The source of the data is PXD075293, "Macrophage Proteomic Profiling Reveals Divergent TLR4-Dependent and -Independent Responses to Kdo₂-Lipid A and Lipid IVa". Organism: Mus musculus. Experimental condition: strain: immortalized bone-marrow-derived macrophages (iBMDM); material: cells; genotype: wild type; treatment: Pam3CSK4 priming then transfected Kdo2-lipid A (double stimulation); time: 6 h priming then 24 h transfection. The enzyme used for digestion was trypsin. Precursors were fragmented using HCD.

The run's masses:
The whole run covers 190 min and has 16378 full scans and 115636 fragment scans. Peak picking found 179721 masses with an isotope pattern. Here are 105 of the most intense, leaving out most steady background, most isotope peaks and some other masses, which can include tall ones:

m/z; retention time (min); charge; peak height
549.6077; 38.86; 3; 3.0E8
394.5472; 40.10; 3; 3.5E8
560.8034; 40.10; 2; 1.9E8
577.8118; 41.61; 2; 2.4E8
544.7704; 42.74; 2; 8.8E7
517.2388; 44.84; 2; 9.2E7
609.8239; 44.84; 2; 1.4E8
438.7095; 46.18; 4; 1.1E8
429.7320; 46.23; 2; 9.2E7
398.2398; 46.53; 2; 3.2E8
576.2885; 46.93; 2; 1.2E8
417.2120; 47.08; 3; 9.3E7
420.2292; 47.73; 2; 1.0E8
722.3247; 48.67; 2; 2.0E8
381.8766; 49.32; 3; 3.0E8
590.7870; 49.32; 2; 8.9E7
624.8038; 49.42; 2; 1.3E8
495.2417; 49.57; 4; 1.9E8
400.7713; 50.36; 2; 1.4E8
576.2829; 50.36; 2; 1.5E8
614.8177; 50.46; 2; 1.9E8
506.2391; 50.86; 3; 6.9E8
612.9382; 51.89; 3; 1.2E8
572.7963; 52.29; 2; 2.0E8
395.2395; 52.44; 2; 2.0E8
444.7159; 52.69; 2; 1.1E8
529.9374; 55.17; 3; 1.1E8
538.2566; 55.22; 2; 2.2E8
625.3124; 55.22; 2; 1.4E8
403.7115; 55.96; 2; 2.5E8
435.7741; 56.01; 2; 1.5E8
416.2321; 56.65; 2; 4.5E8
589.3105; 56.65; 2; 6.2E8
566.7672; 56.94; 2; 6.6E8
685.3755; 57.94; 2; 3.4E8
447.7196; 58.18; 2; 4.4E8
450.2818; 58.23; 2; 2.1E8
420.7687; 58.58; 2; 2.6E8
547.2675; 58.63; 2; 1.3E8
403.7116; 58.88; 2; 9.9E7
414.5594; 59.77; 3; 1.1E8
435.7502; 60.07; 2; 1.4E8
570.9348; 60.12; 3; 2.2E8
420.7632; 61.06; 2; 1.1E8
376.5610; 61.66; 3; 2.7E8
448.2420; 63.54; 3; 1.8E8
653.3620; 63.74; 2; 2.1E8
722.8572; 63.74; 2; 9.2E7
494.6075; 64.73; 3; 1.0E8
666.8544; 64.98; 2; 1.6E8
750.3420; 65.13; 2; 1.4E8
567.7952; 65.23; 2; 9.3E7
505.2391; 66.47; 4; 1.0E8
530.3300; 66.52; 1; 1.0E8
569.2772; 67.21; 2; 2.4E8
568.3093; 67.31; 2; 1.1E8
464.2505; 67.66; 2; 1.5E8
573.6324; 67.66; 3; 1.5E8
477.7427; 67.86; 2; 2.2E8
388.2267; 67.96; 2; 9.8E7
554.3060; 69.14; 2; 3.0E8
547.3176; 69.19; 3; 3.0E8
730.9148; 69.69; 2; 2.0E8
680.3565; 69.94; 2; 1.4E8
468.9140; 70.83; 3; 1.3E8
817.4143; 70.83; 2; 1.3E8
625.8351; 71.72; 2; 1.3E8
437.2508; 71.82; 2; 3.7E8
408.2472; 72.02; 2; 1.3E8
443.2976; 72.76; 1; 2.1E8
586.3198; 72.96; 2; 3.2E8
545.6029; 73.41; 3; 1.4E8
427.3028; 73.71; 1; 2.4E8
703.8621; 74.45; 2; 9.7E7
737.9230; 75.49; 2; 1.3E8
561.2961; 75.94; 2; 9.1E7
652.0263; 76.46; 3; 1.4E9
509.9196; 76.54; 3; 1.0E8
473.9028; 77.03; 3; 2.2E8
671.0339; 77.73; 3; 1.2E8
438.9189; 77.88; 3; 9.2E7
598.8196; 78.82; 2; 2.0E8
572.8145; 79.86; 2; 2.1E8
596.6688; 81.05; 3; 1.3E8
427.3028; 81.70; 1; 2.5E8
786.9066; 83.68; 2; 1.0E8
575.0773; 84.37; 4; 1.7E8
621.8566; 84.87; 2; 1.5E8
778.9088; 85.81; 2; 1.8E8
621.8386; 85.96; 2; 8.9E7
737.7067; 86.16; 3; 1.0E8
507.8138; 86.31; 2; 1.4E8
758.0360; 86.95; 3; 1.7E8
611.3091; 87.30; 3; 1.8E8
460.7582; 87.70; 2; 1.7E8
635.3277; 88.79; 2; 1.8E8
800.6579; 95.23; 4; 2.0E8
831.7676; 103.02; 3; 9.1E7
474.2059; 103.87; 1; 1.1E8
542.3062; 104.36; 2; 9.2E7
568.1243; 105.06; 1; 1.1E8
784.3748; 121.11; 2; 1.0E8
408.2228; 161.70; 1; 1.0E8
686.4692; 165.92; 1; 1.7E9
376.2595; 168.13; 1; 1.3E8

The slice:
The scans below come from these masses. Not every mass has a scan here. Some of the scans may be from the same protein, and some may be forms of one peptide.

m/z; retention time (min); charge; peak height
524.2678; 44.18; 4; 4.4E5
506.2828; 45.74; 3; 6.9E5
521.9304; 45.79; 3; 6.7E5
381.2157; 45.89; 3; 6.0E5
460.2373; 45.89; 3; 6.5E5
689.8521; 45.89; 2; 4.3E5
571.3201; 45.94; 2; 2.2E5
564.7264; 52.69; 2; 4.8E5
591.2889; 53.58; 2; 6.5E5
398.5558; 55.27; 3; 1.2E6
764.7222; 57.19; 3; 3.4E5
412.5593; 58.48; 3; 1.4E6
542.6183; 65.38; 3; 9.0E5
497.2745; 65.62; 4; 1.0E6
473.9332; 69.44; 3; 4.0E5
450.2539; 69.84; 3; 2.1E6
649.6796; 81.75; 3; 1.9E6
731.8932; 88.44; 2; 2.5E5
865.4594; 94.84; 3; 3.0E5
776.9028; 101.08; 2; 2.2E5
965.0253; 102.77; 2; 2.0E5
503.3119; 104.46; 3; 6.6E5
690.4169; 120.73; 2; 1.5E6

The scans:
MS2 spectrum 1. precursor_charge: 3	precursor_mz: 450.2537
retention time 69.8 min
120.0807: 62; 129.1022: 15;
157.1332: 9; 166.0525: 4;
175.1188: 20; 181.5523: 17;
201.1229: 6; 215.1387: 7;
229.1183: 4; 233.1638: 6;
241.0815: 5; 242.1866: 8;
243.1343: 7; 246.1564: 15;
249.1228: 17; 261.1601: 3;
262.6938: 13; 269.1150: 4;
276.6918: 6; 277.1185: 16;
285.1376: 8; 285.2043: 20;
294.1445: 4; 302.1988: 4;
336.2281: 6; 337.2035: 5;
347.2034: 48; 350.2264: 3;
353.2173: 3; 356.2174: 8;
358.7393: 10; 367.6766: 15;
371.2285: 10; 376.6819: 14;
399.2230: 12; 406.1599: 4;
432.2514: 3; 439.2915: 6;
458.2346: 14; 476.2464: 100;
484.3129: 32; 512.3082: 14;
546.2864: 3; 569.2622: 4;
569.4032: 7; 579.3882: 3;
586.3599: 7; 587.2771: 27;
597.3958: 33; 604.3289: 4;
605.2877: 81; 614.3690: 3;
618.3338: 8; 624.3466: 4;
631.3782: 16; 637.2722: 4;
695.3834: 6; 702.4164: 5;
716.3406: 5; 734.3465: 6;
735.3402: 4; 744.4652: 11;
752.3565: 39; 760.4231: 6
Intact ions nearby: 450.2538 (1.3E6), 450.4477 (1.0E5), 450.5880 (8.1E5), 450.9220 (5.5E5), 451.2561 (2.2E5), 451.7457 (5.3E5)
Top candidate: LKELIFEETAR (99%)
Assigned peaks:
immonium F	120.0807
y1	175.1188
int EL-CO	215.1387
int IF-CO	233.1638
b2	242.1866
int EL	243.1343
y2	246.1564
int FE-CO	249.1228
int IF	261.1601
int FE	277.1185
y5-H2O²⁺	294.1445
y3	347.2034
b3-H2O	353.2173
int ELI	356.2174
y6-H2O²⁺	367.6766
b3	371.2285
y6²⁺	376.6819
int FEE	406.1599
y4-H2O	458.2346
y4	476.2464
b4	484.3129
a5	569.4032
b5-H2O	579.3882
y5-H2O	587.2771
b5	597.3958
y5	605.2877
y10²⁺	618.3338
y6-H2O	734.3465
b6	744.4652
y6	752.3565

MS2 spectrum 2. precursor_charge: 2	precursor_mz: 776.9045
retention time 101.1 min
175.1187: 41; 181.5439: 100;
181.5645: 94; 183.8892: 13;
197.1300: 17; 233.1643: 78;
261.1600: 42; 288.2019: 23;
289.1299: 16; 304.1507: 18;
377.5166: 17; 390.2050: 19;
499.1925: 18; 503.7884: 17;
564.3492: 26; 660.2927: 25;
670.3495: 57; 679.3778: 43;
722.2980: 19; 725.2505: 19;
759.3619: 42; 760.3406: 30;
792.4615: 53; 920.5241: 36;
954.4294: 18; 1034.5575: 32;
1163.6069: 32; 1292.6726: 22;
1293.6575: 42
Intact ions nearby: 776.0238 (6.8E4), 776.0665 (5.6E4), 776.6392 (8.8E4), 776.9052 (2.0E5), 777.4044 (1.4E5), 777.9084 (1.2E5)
Top candidate: FLEENQLDYIIR (99%)
Assigned peaks:
y1	175.1187
a2	233.1643
b2	261.1600
y2	288.2019
b3	390.2050
y4	564.3492
y5	679.3778
y6	792.4615
y7	920.5241
y8	1034.5575
y9	1163.6069

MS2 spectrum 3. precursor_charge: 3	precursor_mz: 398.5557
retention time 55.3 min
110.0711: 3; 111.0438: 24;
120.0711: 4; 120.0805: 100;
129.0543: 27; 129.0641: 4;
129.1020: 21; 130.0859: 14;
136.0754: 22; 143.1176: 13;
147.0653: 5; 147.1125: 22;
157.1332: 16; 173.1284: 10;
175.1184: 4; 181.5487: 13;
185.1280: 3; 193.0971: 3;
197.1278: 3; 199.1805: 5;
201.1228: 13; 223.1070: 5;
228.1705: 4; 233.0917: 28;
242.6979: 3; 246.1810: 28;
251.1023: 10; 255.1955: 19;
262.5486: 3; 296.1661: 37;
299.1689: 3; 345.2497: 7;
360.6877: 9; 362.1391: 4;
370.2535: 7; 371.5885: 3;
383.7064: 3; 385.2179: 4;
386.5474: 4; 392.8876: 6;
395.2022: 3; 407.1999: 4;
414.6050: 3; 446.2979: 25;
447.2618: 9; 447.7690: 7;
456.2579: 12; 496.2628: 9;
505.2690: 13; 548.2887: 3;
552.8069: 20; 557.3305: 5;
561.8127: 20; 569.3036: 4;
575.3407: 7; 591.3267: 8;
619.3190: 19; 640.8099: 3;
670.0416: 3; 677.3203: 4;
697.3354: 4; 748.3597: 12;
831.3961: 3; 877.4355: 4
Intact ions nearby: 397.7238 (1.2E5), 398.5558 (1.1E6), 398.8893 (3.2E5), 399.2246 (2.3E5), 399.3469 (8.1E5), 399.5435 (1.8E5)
Top candidate: ALRDYETVVK (99%)
Assigned peaks:
y1-H2O	129.1020
y1-NH3	130.0859
immonium Y	136.0754
y1	147.1125
a2	157.1332
y3²⁺	173.1284
b2	185.1280
y2-H2O	228.1705
y2	246.1810
y3	345.2497
int LRD	385.2179
y4	446.2979
b4	456.2579
y8-H2O²⁺	496.2628
y8²⁺	505.2690
y9-H2O²⁺	552.8069
y5-H2O	557.3305
y9²⁺	561.8127
y5	575.3407
a5	591.3267
b5	619.3190
b6	748.3597
b7-H2O	831.3961

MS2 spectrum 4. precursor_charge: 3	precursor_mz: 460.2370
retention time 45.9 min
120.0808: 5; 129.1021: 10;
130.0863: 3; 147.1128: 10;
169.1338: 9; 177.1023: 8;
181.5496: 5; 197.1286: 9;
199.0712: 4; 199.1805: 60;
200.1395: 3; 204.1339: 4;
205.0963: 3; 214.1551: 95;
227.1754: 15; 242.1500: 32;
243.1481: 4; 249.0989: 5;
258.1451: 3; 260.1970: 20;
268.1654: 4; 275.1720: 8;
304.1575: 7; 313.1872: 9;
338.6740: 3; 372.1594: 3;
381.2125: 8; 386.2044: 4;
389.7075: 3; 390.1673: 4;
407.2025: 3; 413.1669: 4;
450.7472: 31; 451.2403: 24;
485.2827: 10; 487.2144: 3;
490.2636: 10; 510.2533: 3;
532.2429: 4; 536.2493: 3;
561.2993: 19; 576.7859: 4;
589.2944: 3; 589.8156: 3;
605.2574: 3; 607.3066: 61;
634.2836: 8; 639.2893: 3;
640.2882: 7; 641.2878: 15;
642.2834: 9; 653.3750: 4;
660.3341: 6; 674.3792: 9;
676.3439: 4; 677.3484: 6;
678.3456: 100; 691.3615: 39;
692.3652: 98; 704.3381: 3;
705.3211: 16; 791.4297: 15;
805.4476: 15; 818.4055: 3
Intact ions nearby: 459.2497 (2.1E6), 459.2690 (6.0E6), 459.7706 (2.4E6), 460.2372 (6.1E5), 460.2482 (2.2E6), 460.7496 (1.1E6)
Top candidate: KQDDFALASQQK (90%)
Assigned peaks:
b2-H2O²⁺	120.0808
y1-H2O	129.1021
y1-NH3	130.0863
y1	147.1128
y2-NH3	258.1451
y2	275.1720
y3-NH3	386.2044
b4	487.2144
y4	490.2636
y5	561.2993
b5	634.2836
y6	674.3792
b6	705.3211
b7	818.4055

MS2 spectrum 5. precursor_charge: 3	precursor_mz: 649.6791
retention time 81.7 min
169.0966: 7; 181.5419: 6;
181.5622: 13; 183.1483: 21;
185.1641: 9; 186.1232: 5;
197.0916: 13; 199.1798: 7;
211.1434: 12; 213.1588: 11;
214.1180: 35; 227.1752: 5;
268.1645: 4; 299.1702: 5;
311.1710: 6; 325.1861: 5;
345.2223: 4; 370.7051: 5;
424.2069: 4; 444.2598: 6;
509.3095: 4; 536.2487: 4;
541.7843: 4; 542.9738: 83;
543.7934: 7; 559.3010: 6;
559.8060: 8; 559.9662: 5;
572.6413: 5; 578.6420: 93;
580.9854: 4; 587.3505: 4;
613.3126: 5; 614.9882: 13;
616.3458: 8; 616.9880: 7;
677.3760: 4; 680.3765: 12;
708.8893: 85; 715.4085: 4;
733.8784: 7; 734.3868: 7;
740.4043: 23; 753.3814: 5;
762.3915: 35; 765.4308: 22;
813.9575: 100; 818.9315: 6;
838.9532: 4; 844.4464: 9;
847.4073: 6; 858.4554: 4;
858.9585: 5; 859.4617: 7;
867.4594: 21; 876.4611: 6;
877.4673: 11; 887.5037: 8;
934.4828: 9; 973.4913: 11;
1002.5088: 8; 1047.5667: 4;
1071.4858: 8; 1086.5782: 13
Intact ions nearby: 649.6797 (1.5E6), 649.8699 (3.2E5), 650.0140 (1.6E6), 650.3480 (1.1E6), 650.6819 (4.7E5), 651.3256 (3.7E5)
Top candidate: VNPLGGAIALGHP[Oxidation]LGC[Carbamidomethyl]TGAR (35%)
Assigned peaks:
a2	186.1232
b2-NH3	197.0916
b2	214.1180
b3	311.1710
y8²⁺	424.2069
y18³⁺	578.6420
y12²⁺	613.3126
y15²⁺	733.8784
y15²⁺+i	734.3868
y16-H2O²⁺	753.3814
y16²⁺	762.3915
y17²⁺	818.9315
y8	847.4073
y18-H2O²⁺	858.4554
y18-H2O²⁺+i	858.9585
y18-H2O²⁺+2i	859.4617
y18²⁺	867.4594

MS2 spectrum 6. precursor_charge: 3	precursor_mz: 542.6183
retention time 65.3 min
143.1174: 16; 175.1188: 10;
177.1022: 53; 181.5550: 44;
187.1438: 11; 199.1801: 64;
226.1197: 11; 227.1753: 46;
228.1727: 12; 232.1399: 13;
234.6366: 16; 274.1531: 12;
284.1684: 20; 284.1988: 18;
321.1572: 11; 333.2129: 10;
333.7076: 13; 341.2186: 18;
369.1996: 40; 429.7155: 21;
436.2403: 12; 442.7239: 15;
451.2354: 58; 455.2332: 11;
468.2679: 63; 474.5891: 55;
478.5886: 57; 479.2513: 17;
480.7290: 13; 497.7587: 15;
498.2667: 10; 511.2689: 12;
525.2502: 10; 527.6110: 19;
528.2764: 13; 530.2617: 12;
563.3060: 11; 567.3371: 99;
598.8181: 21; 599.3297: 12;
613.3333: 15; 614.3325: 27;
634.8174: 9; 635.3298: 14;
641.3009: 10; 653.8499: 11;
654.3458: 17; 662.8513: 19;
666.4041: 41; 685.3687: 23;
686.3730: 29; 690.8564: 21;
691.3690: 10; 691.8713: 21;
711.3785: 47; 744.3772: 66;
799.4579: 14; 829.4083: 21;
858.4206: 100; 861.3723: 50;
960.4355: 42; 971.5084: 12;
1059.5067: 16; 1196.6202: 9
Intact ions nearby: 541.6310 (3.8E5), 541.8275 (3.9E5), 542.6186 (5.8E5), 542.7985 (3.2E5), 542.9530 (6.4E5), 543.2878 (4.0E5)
Top candidate: [Carbamidomethyl]-FPQASASDVVVVHGR (85%)
Assigned peaks:
y1	175.1188
a1	177.1022
int PQ	226.1197
y2	232.1399
y4²⁺	234.6366
a2	274.1531
y5²⁺	284.1684
y6²⁺	333.7076
y3	369.1996
y4-NH3	451.2354
y4	468.2679
y14³⁺	474.5891
y10-NH3²⁺	511.2689
y11²⁺	563.3060
y5	567.3371
y12²⁺	598.8181
b6-H2O	641.3009
y13-H2O²⁺	653.8499
y13-NH3²⁺	654.3458
y13²⁺	662.8513
y6	666.4041
y14²⁺	711.3785
b8	861.3723
b9	960.4355
b10	1059.5067
y12	1196.6202

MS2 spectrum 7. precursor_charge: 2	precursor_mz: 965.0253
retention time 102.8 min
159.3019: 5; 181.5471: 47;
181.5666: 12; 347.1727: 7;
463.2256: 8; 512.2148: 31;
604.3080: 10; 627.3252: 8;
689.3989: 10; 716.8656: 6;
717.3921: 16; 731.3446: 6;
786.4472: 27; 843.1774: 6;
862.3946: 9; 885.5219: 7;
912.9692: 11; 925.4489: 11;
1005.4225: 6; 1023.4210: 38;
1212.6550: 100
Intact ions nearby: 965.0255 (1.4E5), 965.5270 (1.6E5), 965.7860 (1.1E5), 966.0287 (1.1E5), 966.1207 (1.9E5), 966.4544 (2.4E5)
Top candidate: AQFLSGIPETVPLSTVNR (90%)
Assigned peaks:
b3	347.1727
b6	604.3080
y6	689.3989
b7	717.3921
y7	786.4472
y8	885.5219
y11	1212.6550

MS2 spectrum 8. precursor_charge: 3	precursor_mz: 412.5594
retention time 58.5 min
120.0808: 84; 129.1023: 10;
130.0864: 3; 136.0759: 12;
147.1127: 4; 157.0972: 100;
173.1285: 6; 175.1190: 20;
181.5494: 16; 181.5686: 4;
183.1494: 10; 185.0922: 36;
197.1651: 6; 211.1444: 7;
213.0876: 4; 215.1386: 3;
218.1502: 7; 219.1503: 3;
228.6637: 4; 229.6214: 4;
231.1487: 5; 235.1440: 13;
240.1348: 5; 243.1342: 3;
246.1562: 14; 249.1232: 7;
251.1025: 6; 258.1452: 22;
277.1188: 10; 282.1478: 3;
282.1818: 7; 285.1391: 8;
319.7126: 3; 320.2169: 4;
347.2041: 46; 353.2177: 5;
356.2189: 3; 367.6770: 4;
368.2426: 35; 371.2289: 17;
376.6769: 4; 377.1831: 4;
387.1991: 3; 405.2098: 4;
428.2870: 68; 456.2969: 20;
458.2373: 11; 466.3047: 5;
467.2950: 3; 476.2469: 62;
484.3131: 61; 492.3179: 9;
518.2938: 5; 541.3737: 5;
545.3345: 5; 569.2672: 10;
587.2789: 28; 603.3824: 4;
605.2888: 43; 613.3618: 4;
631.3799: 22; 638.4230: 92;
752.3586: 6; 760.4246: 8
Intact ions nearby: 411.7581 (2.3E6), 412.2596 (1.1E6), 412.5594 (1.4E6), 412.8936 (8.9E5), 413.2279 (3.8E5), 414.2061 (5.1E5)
Compared with scan 1, the neutral mass is about 113.08 Da lighter. Shared peaks include that scan's y1, y2, y3, y4, y5 and y6. Shifted by that mass: scan 1's b3 to 258.1452 (b2 here), b4 to 371.2289 (b3 here), b5 to 484.3131 (b4 here), b6 to 631.3799 (b5 here).
Top candidate: KELIFEETAR (99%)
Assigned peaks:
immonium F	120.0808
y1	175.1190
int EL-CO	215.1386
y4-H2O²⁺	229.6214
b2-H2O	240.1348
int EL	243.1342
y2	246.1562
int FE-CO	249.1232
b2	258.1452
int FE	277.1188
y3	347.2041
b3-H2O	353.2177
int ELI	356.2189
y6-H2O²⁺	367.6770
b3	371.2289
y4-H2O	458.2373
b4-H2O	466.3047
y4	476.2469
b4	484.3131
y5-H2O	587.2789
a5	603.3824
y5	605.2888
b5	631.3799
y6	752.3586
b6	760.4246

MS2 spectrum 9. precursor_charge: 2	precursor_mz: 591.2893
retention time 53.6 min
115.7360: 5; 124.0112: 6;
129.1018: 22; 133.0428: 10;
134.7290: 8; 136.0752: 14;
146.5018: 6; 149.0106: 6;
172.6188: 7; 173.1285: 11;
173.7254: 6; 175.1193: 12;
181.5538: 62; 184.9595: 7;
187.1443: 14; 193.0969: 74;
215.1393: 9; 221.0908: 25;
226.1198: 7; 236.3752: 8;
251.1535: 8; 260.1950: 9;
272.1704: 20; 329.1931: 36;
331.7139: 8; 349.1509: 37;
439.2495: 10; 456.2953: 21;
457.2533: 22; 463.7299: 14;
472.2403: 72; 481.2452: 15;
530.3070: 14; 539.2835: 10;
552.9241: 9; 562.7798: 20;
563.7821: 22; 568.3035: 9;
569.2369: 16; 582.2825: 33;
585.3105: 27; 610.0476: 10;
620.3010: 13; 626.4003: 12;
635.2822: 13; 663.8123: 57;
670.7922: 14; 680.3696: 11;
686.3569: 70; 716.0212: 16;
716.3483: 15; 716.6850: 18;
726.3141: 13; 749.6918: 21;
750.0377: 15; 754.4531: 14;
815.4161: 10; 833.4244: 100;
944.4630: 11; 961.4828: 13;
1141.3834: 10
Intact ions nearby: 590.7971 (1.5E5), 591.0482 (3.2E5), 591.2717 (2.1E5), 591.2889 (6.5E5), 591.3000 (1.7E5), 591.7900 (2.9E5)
Top candidate: GYQFTQQGPR (99%)
Assigned peaks:
immonium Y	136.0752
y1	175.1193
a2	193.0969
b2	221.0908
y2	272.1704
y3	329.1931
b3	349.1509
y4	457.2533
y8-H2O²⁺	472.2403
y8²⁺	481.2452
y9²⁺	562.7798
parent-H2O²⁺	582.2825
y5	585.3105
y6	686.3569
y7-H2O	815.4161
y7	833.4244
y8-NH3	944.4630
y8	961.4828

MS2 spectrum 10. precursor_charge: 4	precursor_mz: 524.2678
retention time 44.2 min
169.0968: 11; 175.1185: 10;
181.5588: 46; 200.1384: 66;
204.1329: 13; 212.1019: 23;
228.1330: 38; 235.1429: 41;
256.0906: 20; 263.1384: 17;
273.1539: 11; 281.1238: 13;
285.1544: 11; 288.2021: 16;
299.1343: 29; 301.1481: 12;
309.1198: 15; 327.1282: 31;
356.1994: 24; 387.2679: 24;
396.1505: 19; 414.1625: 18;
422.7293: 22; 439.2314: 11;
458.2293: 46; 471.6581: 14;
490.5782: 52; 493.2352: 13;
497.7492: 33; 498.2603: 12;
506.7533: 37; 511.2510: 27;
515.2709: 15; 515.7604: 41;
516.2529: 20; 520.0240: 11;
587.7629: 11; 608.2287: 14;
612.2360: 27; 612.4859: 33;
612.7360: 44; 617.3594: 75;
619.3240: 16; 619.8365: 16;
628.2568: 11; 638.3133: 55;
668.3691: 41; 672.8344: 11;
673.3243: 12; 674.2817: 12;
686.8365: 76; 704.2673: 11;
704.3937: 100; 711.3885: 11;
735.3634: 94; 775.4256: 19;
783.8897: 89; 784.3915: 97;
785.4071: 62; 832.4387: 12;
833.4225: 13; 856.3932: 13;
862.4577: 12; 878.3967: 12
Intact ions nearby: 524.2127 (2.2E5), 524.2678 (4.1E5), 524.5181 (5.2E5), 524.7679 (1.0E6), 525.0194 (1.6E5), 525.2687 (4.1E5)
Top candidate: NLGTAAPPPPGSHADEPGRPR (90%)
Assigned peaks:
y1	175.1185
a2	200.1384
b2	228.1330
b3	285.1544
int GTAA	301.1481
y6²⁺	356.1994
b5-H2O	439.2314
y13³⁺	458.2293
y14³⁺	490.5782
b6-NH3	511.2510
y12²⁺	638.3133
y13²⁺	686.8365
y6	711.3885
y14²⁺	735.3634
y15²⁺	783.8897
y15²⁺+i	784.3915
Likely also present: EGSASTEVLR [z=2] - y2 288.2021, y3 387.2679, y5 617.3594, y6 704.3937, y7 775.4256, y8 862.4577

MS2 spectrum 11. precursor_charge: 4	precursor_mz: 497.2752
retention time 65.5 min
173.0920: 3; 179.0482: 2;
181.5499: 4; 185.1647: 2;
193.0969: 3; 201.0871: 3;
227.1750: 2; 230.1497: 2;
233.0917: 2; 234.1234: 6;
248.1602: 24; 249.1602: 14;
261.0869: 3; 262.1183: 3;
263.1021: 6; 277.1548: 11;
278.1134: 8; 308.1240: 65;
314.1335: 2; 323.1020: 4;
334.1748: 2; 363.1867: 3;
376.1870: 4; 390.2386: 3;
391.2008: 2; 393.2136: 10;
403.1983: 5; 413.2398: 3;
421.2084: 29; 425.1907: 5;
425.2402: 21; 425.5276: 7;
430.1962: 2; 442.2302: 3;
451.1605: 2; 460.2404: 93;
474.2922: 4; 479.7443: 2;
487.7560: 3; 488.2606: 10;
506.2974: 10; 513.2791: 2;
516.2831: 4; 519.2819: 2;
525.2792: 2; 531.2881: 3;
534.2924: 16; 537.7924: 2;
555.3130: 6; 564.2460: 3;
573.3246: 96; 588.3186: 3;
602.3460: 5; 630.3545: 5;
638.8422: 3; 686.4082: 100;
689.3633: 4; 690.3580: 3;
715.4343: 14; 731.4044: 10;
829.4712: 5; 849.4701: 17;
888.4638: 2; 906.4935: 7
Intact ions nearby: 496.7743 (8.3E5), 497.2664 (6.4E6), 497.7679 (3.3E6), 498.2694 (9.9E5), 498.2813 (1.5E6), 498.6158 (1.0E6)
Top candidate: AEIVPVTTTVLDDK[Carbamidomethyl]GDKK (15%) or AEIVPVTTTVLDD[Carbamidomethyl]KGDKK (5%) or AEIVPVTTTVLD[Carbamidomethyl]DKGDKK (5%)
Assigned peaks for the leading candidate:
a2	173.0920
b2	201.0871
y3	390.2386
b4	413.2398
y8-NH3²⁺	479.7443
y8²⁺	488.2606
y14³⁺	525.2792
y9²⁺	537.7924
y10²⁺	588.3186
y11²⁺	638.8422
y12²⁺	689.3633

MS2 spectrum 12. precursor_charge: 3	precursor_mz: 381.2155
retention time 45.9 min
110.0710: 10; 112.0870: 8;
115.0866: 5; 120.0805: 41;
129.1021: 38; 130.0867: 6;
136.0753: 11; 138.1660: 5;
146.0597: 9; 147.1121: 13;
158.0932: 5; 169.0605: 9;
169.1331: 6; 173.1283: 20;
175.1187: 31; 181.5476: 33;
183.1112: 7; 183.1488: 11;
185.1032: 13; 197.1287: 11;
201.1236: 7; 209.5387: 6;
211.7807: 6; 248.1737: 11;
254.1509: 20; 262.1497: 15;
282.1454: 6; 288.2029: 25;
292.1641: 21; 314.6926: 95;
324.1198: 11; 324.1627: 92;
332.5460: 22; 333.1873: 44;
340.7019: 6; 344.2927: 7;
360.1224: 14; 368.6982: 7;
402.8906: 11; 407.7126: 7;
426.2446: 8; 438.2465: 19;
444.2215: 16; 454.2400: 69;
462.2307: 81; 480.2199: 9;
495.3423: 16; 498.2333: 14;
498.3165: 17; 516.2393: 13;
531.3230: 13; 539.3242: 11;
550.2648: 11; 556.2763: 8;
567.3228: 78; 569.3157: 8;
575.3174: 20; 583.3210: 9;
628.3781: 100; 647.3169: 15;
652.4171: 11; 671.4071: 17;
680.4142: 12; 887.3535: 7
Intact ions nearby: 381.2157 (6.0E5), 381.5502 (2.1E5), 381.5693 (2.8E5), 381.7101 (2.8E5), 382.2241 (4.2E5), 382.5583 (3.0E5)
Top candidate: RPAELLEASR (99%)
Assigned peaks:
immonium R-NH3	112.0870
y1-NH3	158.0932
y1	175.1187
y2	262.1497
y3	333.1873
a4	426.2446
y4-H2O	444.2215
b4	454.2400
y4	462.2307
b5	567.3228
y5	575.3174
a6	652.4171
b6	680.4142

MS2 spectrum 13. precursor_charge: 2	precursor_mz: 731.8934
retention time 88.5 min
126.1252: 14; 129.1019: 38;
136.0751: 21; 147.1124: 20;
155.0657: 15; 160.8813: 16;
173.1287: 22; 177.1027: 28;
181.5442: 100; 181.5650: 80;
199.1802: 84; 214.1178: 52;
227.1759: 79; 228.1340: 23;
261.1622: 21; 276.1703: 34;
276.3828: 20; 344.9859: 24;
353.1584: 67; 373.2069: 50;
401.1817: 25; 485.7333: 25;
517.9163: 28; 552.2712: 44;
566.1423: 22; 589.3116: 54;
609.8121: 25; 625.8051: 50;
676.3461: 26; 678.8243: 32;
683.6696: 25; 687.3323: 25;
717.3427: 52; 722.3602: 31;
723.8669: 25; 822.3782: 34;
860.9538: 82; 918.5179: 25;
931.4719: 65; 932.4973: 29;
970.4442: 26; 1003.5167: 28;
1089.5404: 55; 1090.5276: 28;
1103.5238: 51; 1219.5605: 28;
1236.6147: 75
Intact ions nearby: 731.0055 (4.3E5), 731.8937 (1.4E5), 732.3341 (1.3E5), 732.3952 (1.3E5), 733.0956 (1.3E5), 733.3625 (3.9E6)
Top candidate: LLFSATLTQDPEK (99%)
Assigned peaks:
y1-H2O	129.1019
y1	147.1124
a2	199.1802
b2	227.1759
y3	373.2069
y6	717.3427
y8	931.4719
y10	1089.5404
y11	1236.6147

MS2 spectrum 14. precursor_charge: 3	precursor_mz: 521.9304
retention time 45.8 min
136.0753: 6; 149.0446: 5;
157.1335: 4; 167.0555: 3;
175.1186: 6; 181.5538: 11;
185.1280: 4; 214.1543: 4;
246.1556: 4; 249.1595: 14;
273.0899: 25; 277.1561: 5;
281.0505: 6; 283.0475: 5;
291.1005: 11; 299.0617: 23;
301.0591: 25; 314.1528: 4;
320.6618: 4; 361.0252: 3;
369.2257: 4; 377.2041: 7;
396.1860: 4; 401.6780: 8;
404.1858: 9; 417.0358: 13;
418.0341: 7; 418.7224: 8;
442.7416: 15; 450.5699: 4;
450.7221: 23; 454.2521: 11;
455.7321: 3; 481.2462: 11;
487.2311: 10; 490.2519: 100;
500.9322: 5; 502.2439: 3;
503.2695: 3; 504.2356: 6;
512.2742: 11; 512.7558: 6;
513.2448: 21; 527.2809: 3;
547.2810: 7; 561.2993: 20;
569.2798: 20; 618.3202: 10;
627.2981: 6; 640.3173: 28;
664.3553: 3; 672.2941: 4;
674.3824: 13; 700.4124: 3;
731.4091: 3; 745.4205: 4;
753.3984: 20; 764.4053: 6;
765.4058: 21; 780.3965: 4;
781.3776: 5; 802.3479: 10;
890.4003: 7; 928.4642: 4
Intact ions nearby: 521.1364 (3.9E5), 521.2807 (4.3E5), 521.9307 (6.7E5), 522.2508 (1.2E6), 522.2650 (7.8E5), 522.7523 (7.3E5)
Top candidate: [Carbamidomethyl]-QKQDDFALASQQK (30%) or QK[Carbamidomethyl]QDDFALASQQK (5%)
Assigned peaks for the leading candidate:
b8²⁺	502.2439
y5	561.2993
b5	672.2941
y6	674.3824
y7	745.4205
b7	890.4003

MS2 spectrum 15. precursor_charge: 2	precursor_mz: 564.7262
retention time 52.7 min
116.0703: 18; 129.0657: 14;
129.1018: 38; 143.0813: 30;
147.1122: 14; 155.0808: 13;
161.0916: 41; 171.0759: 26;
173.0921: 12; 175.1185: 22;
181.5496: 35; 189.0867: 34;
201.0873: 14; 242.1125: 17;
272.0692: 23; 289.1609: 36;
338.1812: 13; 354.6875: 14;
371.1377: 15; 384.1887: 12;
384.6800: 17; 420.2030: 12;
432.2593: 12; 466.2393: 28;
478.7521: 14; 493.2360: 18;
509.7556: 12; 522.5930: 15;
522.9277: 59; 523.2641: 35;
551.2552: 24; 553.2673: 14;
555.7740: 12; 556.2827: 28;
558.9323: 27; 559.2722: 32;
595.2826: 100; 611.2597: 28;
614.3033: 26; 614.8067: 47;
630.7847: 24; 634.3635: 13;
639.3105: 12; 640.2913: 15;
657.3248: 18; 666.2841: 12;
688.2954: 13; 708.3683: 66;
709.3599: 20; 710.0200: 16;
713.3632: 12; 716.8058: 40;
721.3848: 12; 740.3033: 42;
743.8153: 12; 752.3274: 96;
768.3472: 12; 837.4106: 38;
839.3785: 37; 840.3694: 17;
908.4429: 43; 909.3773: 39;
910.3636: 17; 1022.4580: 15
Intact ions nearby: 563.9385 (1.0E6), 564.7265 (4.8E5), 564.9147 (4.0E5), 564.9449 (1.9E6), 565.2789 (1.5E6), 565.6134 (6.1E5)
Top candidate: EC[Carbamidomethyl]VEC[Carbamidomethyl]FER (90%)
Assigned peaks:
y1	175.1185
b2-H2O	272.0692
b3-H2O	371.1377
y4	611.2597
y5	740.3033
y6	839.3785
Likely also present: QAKEEAQAEIEQYR [z=3] - y2 338.1812, y3 466.2393, y4 595.2826, b6 657.3248, y5 708.3683, y6 837.4106, y7 908.4429

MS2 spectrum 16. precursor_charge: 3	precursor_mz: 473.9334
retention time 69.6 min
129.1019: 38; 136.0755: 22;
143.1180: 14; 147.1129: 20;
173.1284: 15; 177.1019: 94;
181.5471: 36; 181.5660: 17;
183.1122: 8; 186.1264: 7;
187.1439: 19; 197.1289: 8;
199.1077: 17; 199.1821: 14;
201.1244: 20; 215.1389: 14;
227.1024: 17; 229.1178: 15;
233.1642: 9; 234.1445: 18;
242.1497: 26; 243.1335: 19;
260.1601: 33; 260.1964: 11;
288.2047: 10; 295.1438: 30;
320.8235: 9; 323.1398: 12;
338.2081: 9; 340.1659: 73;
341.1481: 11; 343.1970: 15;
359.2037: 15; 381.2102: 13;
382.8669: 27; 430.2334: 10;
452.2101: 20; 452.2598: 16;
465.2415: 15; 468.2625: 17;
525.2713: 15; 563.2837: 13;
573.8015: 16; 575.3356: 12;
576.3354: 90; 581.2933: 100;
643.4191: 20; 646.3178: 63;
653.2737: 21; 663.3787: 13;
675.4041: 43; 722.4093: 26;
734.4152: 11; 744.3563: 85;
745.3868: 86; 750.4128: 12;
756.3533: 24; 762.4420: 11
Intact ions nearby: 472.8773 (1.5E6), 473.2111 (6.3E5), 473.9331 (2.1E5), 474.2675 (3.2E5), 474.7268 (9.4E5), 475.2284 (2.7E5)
Top candidate: KGPFTDVVTTNLK (99%)
Assigned peaks:
y1-H2O	129.1019
y1	147.1129
b2	186.1264
y2	260.1964
y6²⁺	338.2081
int TTNL	430.2334
parent-NH3³⁺	468.2625
y5	576.3354
b6	646.3178
y6	675.4041
b7	745.3868

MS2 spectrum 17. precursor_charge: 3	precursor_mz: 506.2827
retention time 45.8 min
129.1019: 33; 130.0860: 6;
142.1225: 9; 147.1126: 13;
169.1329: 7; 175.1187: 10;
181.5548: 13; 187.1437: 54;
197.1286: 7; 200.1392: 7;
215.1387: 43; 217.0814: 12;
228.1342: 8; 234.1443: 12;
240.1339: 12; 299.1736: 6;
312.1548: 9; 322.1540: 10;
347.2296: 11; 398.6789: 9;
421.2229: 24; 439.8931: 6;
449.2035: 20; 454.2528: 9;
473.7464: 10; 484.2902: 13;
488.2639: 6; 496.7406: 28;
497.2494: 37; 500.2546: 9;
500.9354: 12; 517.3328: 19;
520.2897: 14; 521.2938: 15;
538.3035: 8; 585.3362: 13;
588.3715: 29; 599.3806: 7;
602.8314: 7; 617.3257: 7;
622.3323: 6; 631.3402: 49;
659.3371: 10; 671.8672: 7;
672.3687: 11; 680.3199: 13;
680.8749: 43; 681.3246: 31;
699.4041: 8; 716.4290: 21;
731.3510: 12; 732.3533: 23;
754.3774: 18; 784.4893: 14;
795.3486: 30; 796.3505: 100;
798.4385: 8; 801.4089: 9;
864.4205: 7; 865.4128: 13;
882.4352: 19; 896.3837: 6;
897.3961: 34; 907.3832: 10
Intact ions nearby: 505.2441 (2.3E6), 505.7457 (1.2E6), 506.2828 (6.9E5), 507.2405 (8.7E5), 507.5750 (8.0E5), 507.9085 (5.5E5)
Top candidate: KQGGITSEQAAVISK (99%)
Assigned peaks:
y1-H2O	129.1019
y1-NH3	130.0860
y1	147.1126
y4-NH3²⁺	215.1387
int GGI	228.1342
y2	234.1443
b2-NH3	240.1339
y3	347.2296
b5	484.2902
y5	517.3328
b6	585.3362
y6	588.3715
y13-NH3²⁺	622.3323
b7	672.3687
y7-NH3	699.4041
y7	716.4290
b8	801.4089
Likely also present: LTDC[Carbamidomethyl]VVM[Oxidation]R [z=2] - y1 175.1187, y2 322.1540, y3 421.2229, y4 520.2897, y5 680.3199, y6 795.3486

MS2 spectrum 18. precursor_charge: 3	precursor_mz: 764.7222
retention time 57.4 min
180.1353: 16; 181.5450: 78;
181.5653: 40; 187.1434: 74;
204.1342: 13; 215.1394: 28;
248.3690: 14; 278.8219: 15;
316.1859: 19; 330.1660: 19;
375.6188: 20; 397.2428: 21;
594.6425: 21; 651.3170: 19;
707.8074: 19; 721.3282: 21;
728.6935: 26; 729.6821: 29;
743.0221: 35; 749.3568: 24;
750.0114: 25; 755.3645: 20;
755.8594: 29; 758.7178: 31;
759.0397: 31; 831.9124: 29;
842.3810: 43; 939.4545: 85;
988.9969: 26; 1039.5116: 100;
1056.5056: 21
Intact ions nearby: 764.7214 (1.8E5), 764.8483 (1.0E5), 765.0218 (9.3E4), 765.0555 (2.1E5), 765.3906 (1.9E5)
Top candidate: TITVSQDEGVRPSTTM[Oxidation]QGLAK[Carbamidomethyl] (20%) or TITVSQDE[Carbamidomethyl]GVRPSTTM[Oxidation]QGLAK (10%) or TITVSQD[Carbamidomethyl]EGVRPSTTM[Oxidation]QGLAK (10%)
Assigned peaks for the leading candidate:
a2	187.1434
y1	204.1342
b2	215.1394
b3	316.1859
b4-H2O	397.2428
parent-H2O³⁺	758.7178
parent-NH3³⁺	759.0397
y15²⁺	831.9124
y17²⁺	939.4545
y18²⁺	988.9969
y19²⁺	1039.5116

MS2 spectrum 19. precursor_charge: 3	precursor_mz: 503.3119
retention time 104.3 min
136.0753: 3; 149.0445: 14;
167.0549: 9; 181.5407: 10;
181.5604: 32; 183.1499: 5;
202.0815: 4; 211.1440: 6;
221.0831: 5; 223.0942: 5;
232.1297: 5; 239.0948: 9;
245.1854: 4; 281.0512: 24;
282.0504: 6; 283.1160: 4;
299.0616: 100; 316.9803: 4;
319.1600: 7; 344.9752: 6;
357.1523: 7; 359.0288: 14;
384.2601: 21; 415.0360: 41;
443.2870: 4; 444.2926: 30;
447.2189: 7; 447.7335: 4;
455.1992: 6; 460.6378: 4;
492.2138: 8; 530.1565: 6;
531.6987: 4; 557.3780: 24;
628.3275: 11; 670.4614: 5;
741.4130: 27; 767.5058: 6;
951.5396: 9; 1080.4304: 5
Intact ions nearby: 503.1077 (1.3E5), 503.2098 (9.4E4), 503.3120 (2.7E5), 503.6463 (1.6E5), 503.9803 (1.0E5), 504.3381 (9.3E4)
Top candidate: KAEELGLPILGVLR (90%)
Assigned peaks:
y7²⁺	384.2601
y4	444.2926
y5	557.3780
b6	628.3275
y6	670.4614
b7	741.4130
y7	767.5058
b9	951.5396

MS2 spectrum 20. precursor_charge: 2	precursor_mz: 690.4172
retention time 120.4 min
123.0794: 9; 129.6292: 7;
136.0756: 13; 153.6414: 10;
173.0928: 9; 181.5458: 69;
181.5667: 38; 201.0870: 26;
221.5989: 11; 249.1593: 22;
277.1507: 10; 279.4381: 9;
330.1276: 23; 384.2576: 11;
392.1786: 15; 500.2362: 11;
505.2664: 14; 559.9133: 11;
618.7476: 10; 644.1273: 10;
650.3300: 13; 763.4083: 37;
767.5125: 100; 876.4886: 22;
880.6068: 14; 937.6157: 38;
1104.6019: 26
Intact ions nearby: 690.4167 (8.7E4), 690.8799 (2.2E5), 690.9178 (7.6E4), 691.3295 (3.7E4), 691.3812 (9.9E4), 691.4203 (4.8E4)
Against scan 19, the neutral mass is about 128.09 Da lighter. Recurring here: that scan's y7 and y7²⁺. Shifted by that mass: scan 19's b6 to 500.2362 (b5 here).
Top candidate: AEELGLPILGVLR (90%)
Assigned peaks:
a2	173.0928
b2	201.0870
b3	330.1276
y7²⁺	384.2576
b5	500.2362
y7	767.5125
y8	880.6068
y9	937.6157
Likely also present: YLDLILNDFVR [z=2] - b3 392.1786, b4 505.2664, y6 763.4083, y7 876.4886, y9 1104.6019

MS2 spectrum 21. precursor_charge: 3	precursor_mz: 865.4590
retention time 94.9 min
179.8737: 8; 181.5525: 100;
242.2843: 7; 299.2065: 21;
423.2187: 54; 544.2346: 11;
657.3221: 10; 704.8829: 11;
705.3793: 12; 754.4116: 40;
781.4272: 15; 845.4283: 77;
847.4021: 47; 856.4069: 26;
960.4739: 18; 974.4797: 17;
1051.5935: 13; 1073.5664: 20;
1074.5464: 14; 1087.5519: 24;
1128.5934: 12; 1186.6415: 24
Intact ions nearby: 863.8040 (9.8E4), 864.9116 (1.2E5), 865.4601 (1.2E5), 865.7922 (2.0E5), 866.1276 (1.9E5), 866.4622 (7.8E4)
Top candidate: [Carbamidomethyl]-LKPEQLGDISVGNVLEP[Oxidation]GAGAVMAR (20%) or [Carbamidomethyl]-LKPEQLGDISVGNVLEPGAGAVM[Oxidation]AR (10%) or LK[Carbamidomethyl]PEQLGDISVGNVLEPGAGAVM[Oxidation]AR (10%)
Assigned peaks for the leading candidate:
b2	299.2065
y9²⁺	423.2187
b13²⁺	704.8829
b13²⁺+i	705.3793
b14²⁺	754.4116
y9	845.4283
y10	974.4797
b9	1051.5935
y11	1087.5519
y12	1186.6415

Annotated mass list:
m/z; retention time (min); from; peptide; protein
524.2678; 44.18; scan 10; NLGTAAPPPPGSHADEPGRPR; Riox1
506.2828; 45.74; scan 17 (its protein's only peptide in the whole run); KQGGITSEQAAVISK; Commd1 (rests on one peptide)
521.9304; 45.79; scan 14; [Carbamidomethyl]-QKQDDFALASQQK (only a guess); Acaa1a, if the peptide is right
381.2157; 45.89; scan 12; RPAELLEASR; Riox1
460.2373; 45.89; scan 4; KQDDFALASQQK; Acaa1a
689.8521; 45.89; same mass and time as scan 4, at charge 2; KQDDFALASQQK; Acaa1a
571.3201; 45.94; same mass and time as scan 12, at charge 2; RPAELLEASR; Riox1
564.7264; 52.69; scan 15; EC[Carbamidomethyl]VEC[Carbamidomethyl]FER; Ttc27
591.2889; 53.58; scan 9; GYQFTQQGPR; Tmod3
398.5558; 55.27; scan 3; ALRDYETVVK; Ppp5c
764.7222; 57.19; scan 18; TITVSQDEGVRPSTTM[Oxidation]QGLAK[Carbamidomethyl] (only a guess); Acaa1a (or a close relative), if the peptide is right
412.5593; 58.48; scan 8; KELIFEETAR; Mapk1
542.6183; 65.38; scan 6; [Carbamidomethyl]-FPQASASDVVVVHGR; Acaa1a
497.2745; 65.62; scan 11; AEIVPVTTTVLDDK[Carbamidomethyl]GDKK (only a guess); Acaa1a, if the peptide is right
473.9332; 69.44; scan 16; KGPFTDVVTTNLK; Vapa
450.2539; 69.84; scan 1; LKELIFEETAR; Mapk1
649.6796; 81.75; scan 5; VNPLGGAIALGHP[Oxidation]LGC[Carbamidomethyl]TGAR (only a guess); Acaa1a (or a close relative), if the peptide is right
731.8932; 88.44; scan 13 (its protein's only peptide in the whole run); LLFSATLTQDPEK; Ddx51 (rests on one peptide)
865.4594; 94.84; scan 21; [Carbamidomethyl]-LKPEQLGDISVGNVLEP[Oxidation]GAGAVMAR (only a guess); Acaa1a, if the peptide is right
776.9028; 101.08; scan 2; FLEENQLDYIIR; Ppp5c
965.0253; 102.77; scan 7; AQFLSGIPETVPLSTVNR; Acaa1a (or a close relative)
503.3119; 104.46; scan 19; KAEELGLPILGVLR; Acaa1a (or a close relative)
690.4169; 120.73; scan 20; AEELGLPILGVLR; Acaa1a (or a close relative)

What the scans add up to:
- Scans 1 and 8: 2 peptides of Mitogen-activated protein kinase 1 (Mapk1, P63085). These scans cover residues 341-351 of its 358 residues.
- Scans 2 and 3: 2 peptides of Serine/threonine-protein phosphatase 5 (Ppp5c, Q60676). These scans cover residues 115-124 and 414-425 of its 499 residues.
- Scans 4, 6, 7, 19 and 20: 5 peptides of 3-ketoacyl-CoA thiolase A, peroxisomal (Acaa1a, Q921H8). These scans cover residues 30-44, 104-121, 198-209 and 292-305 of its 424 residues. 3 of the peptides could also come from a close relative. Scans 5, 11, 14, 18 and 21 may belong here too.
- Scans 10 and 12: 2 peptides of Ribosomal oxygenase 1 (Riox1, Q9JJF3). These scans cover residues 83-92 and 123-143 of its 603 residues.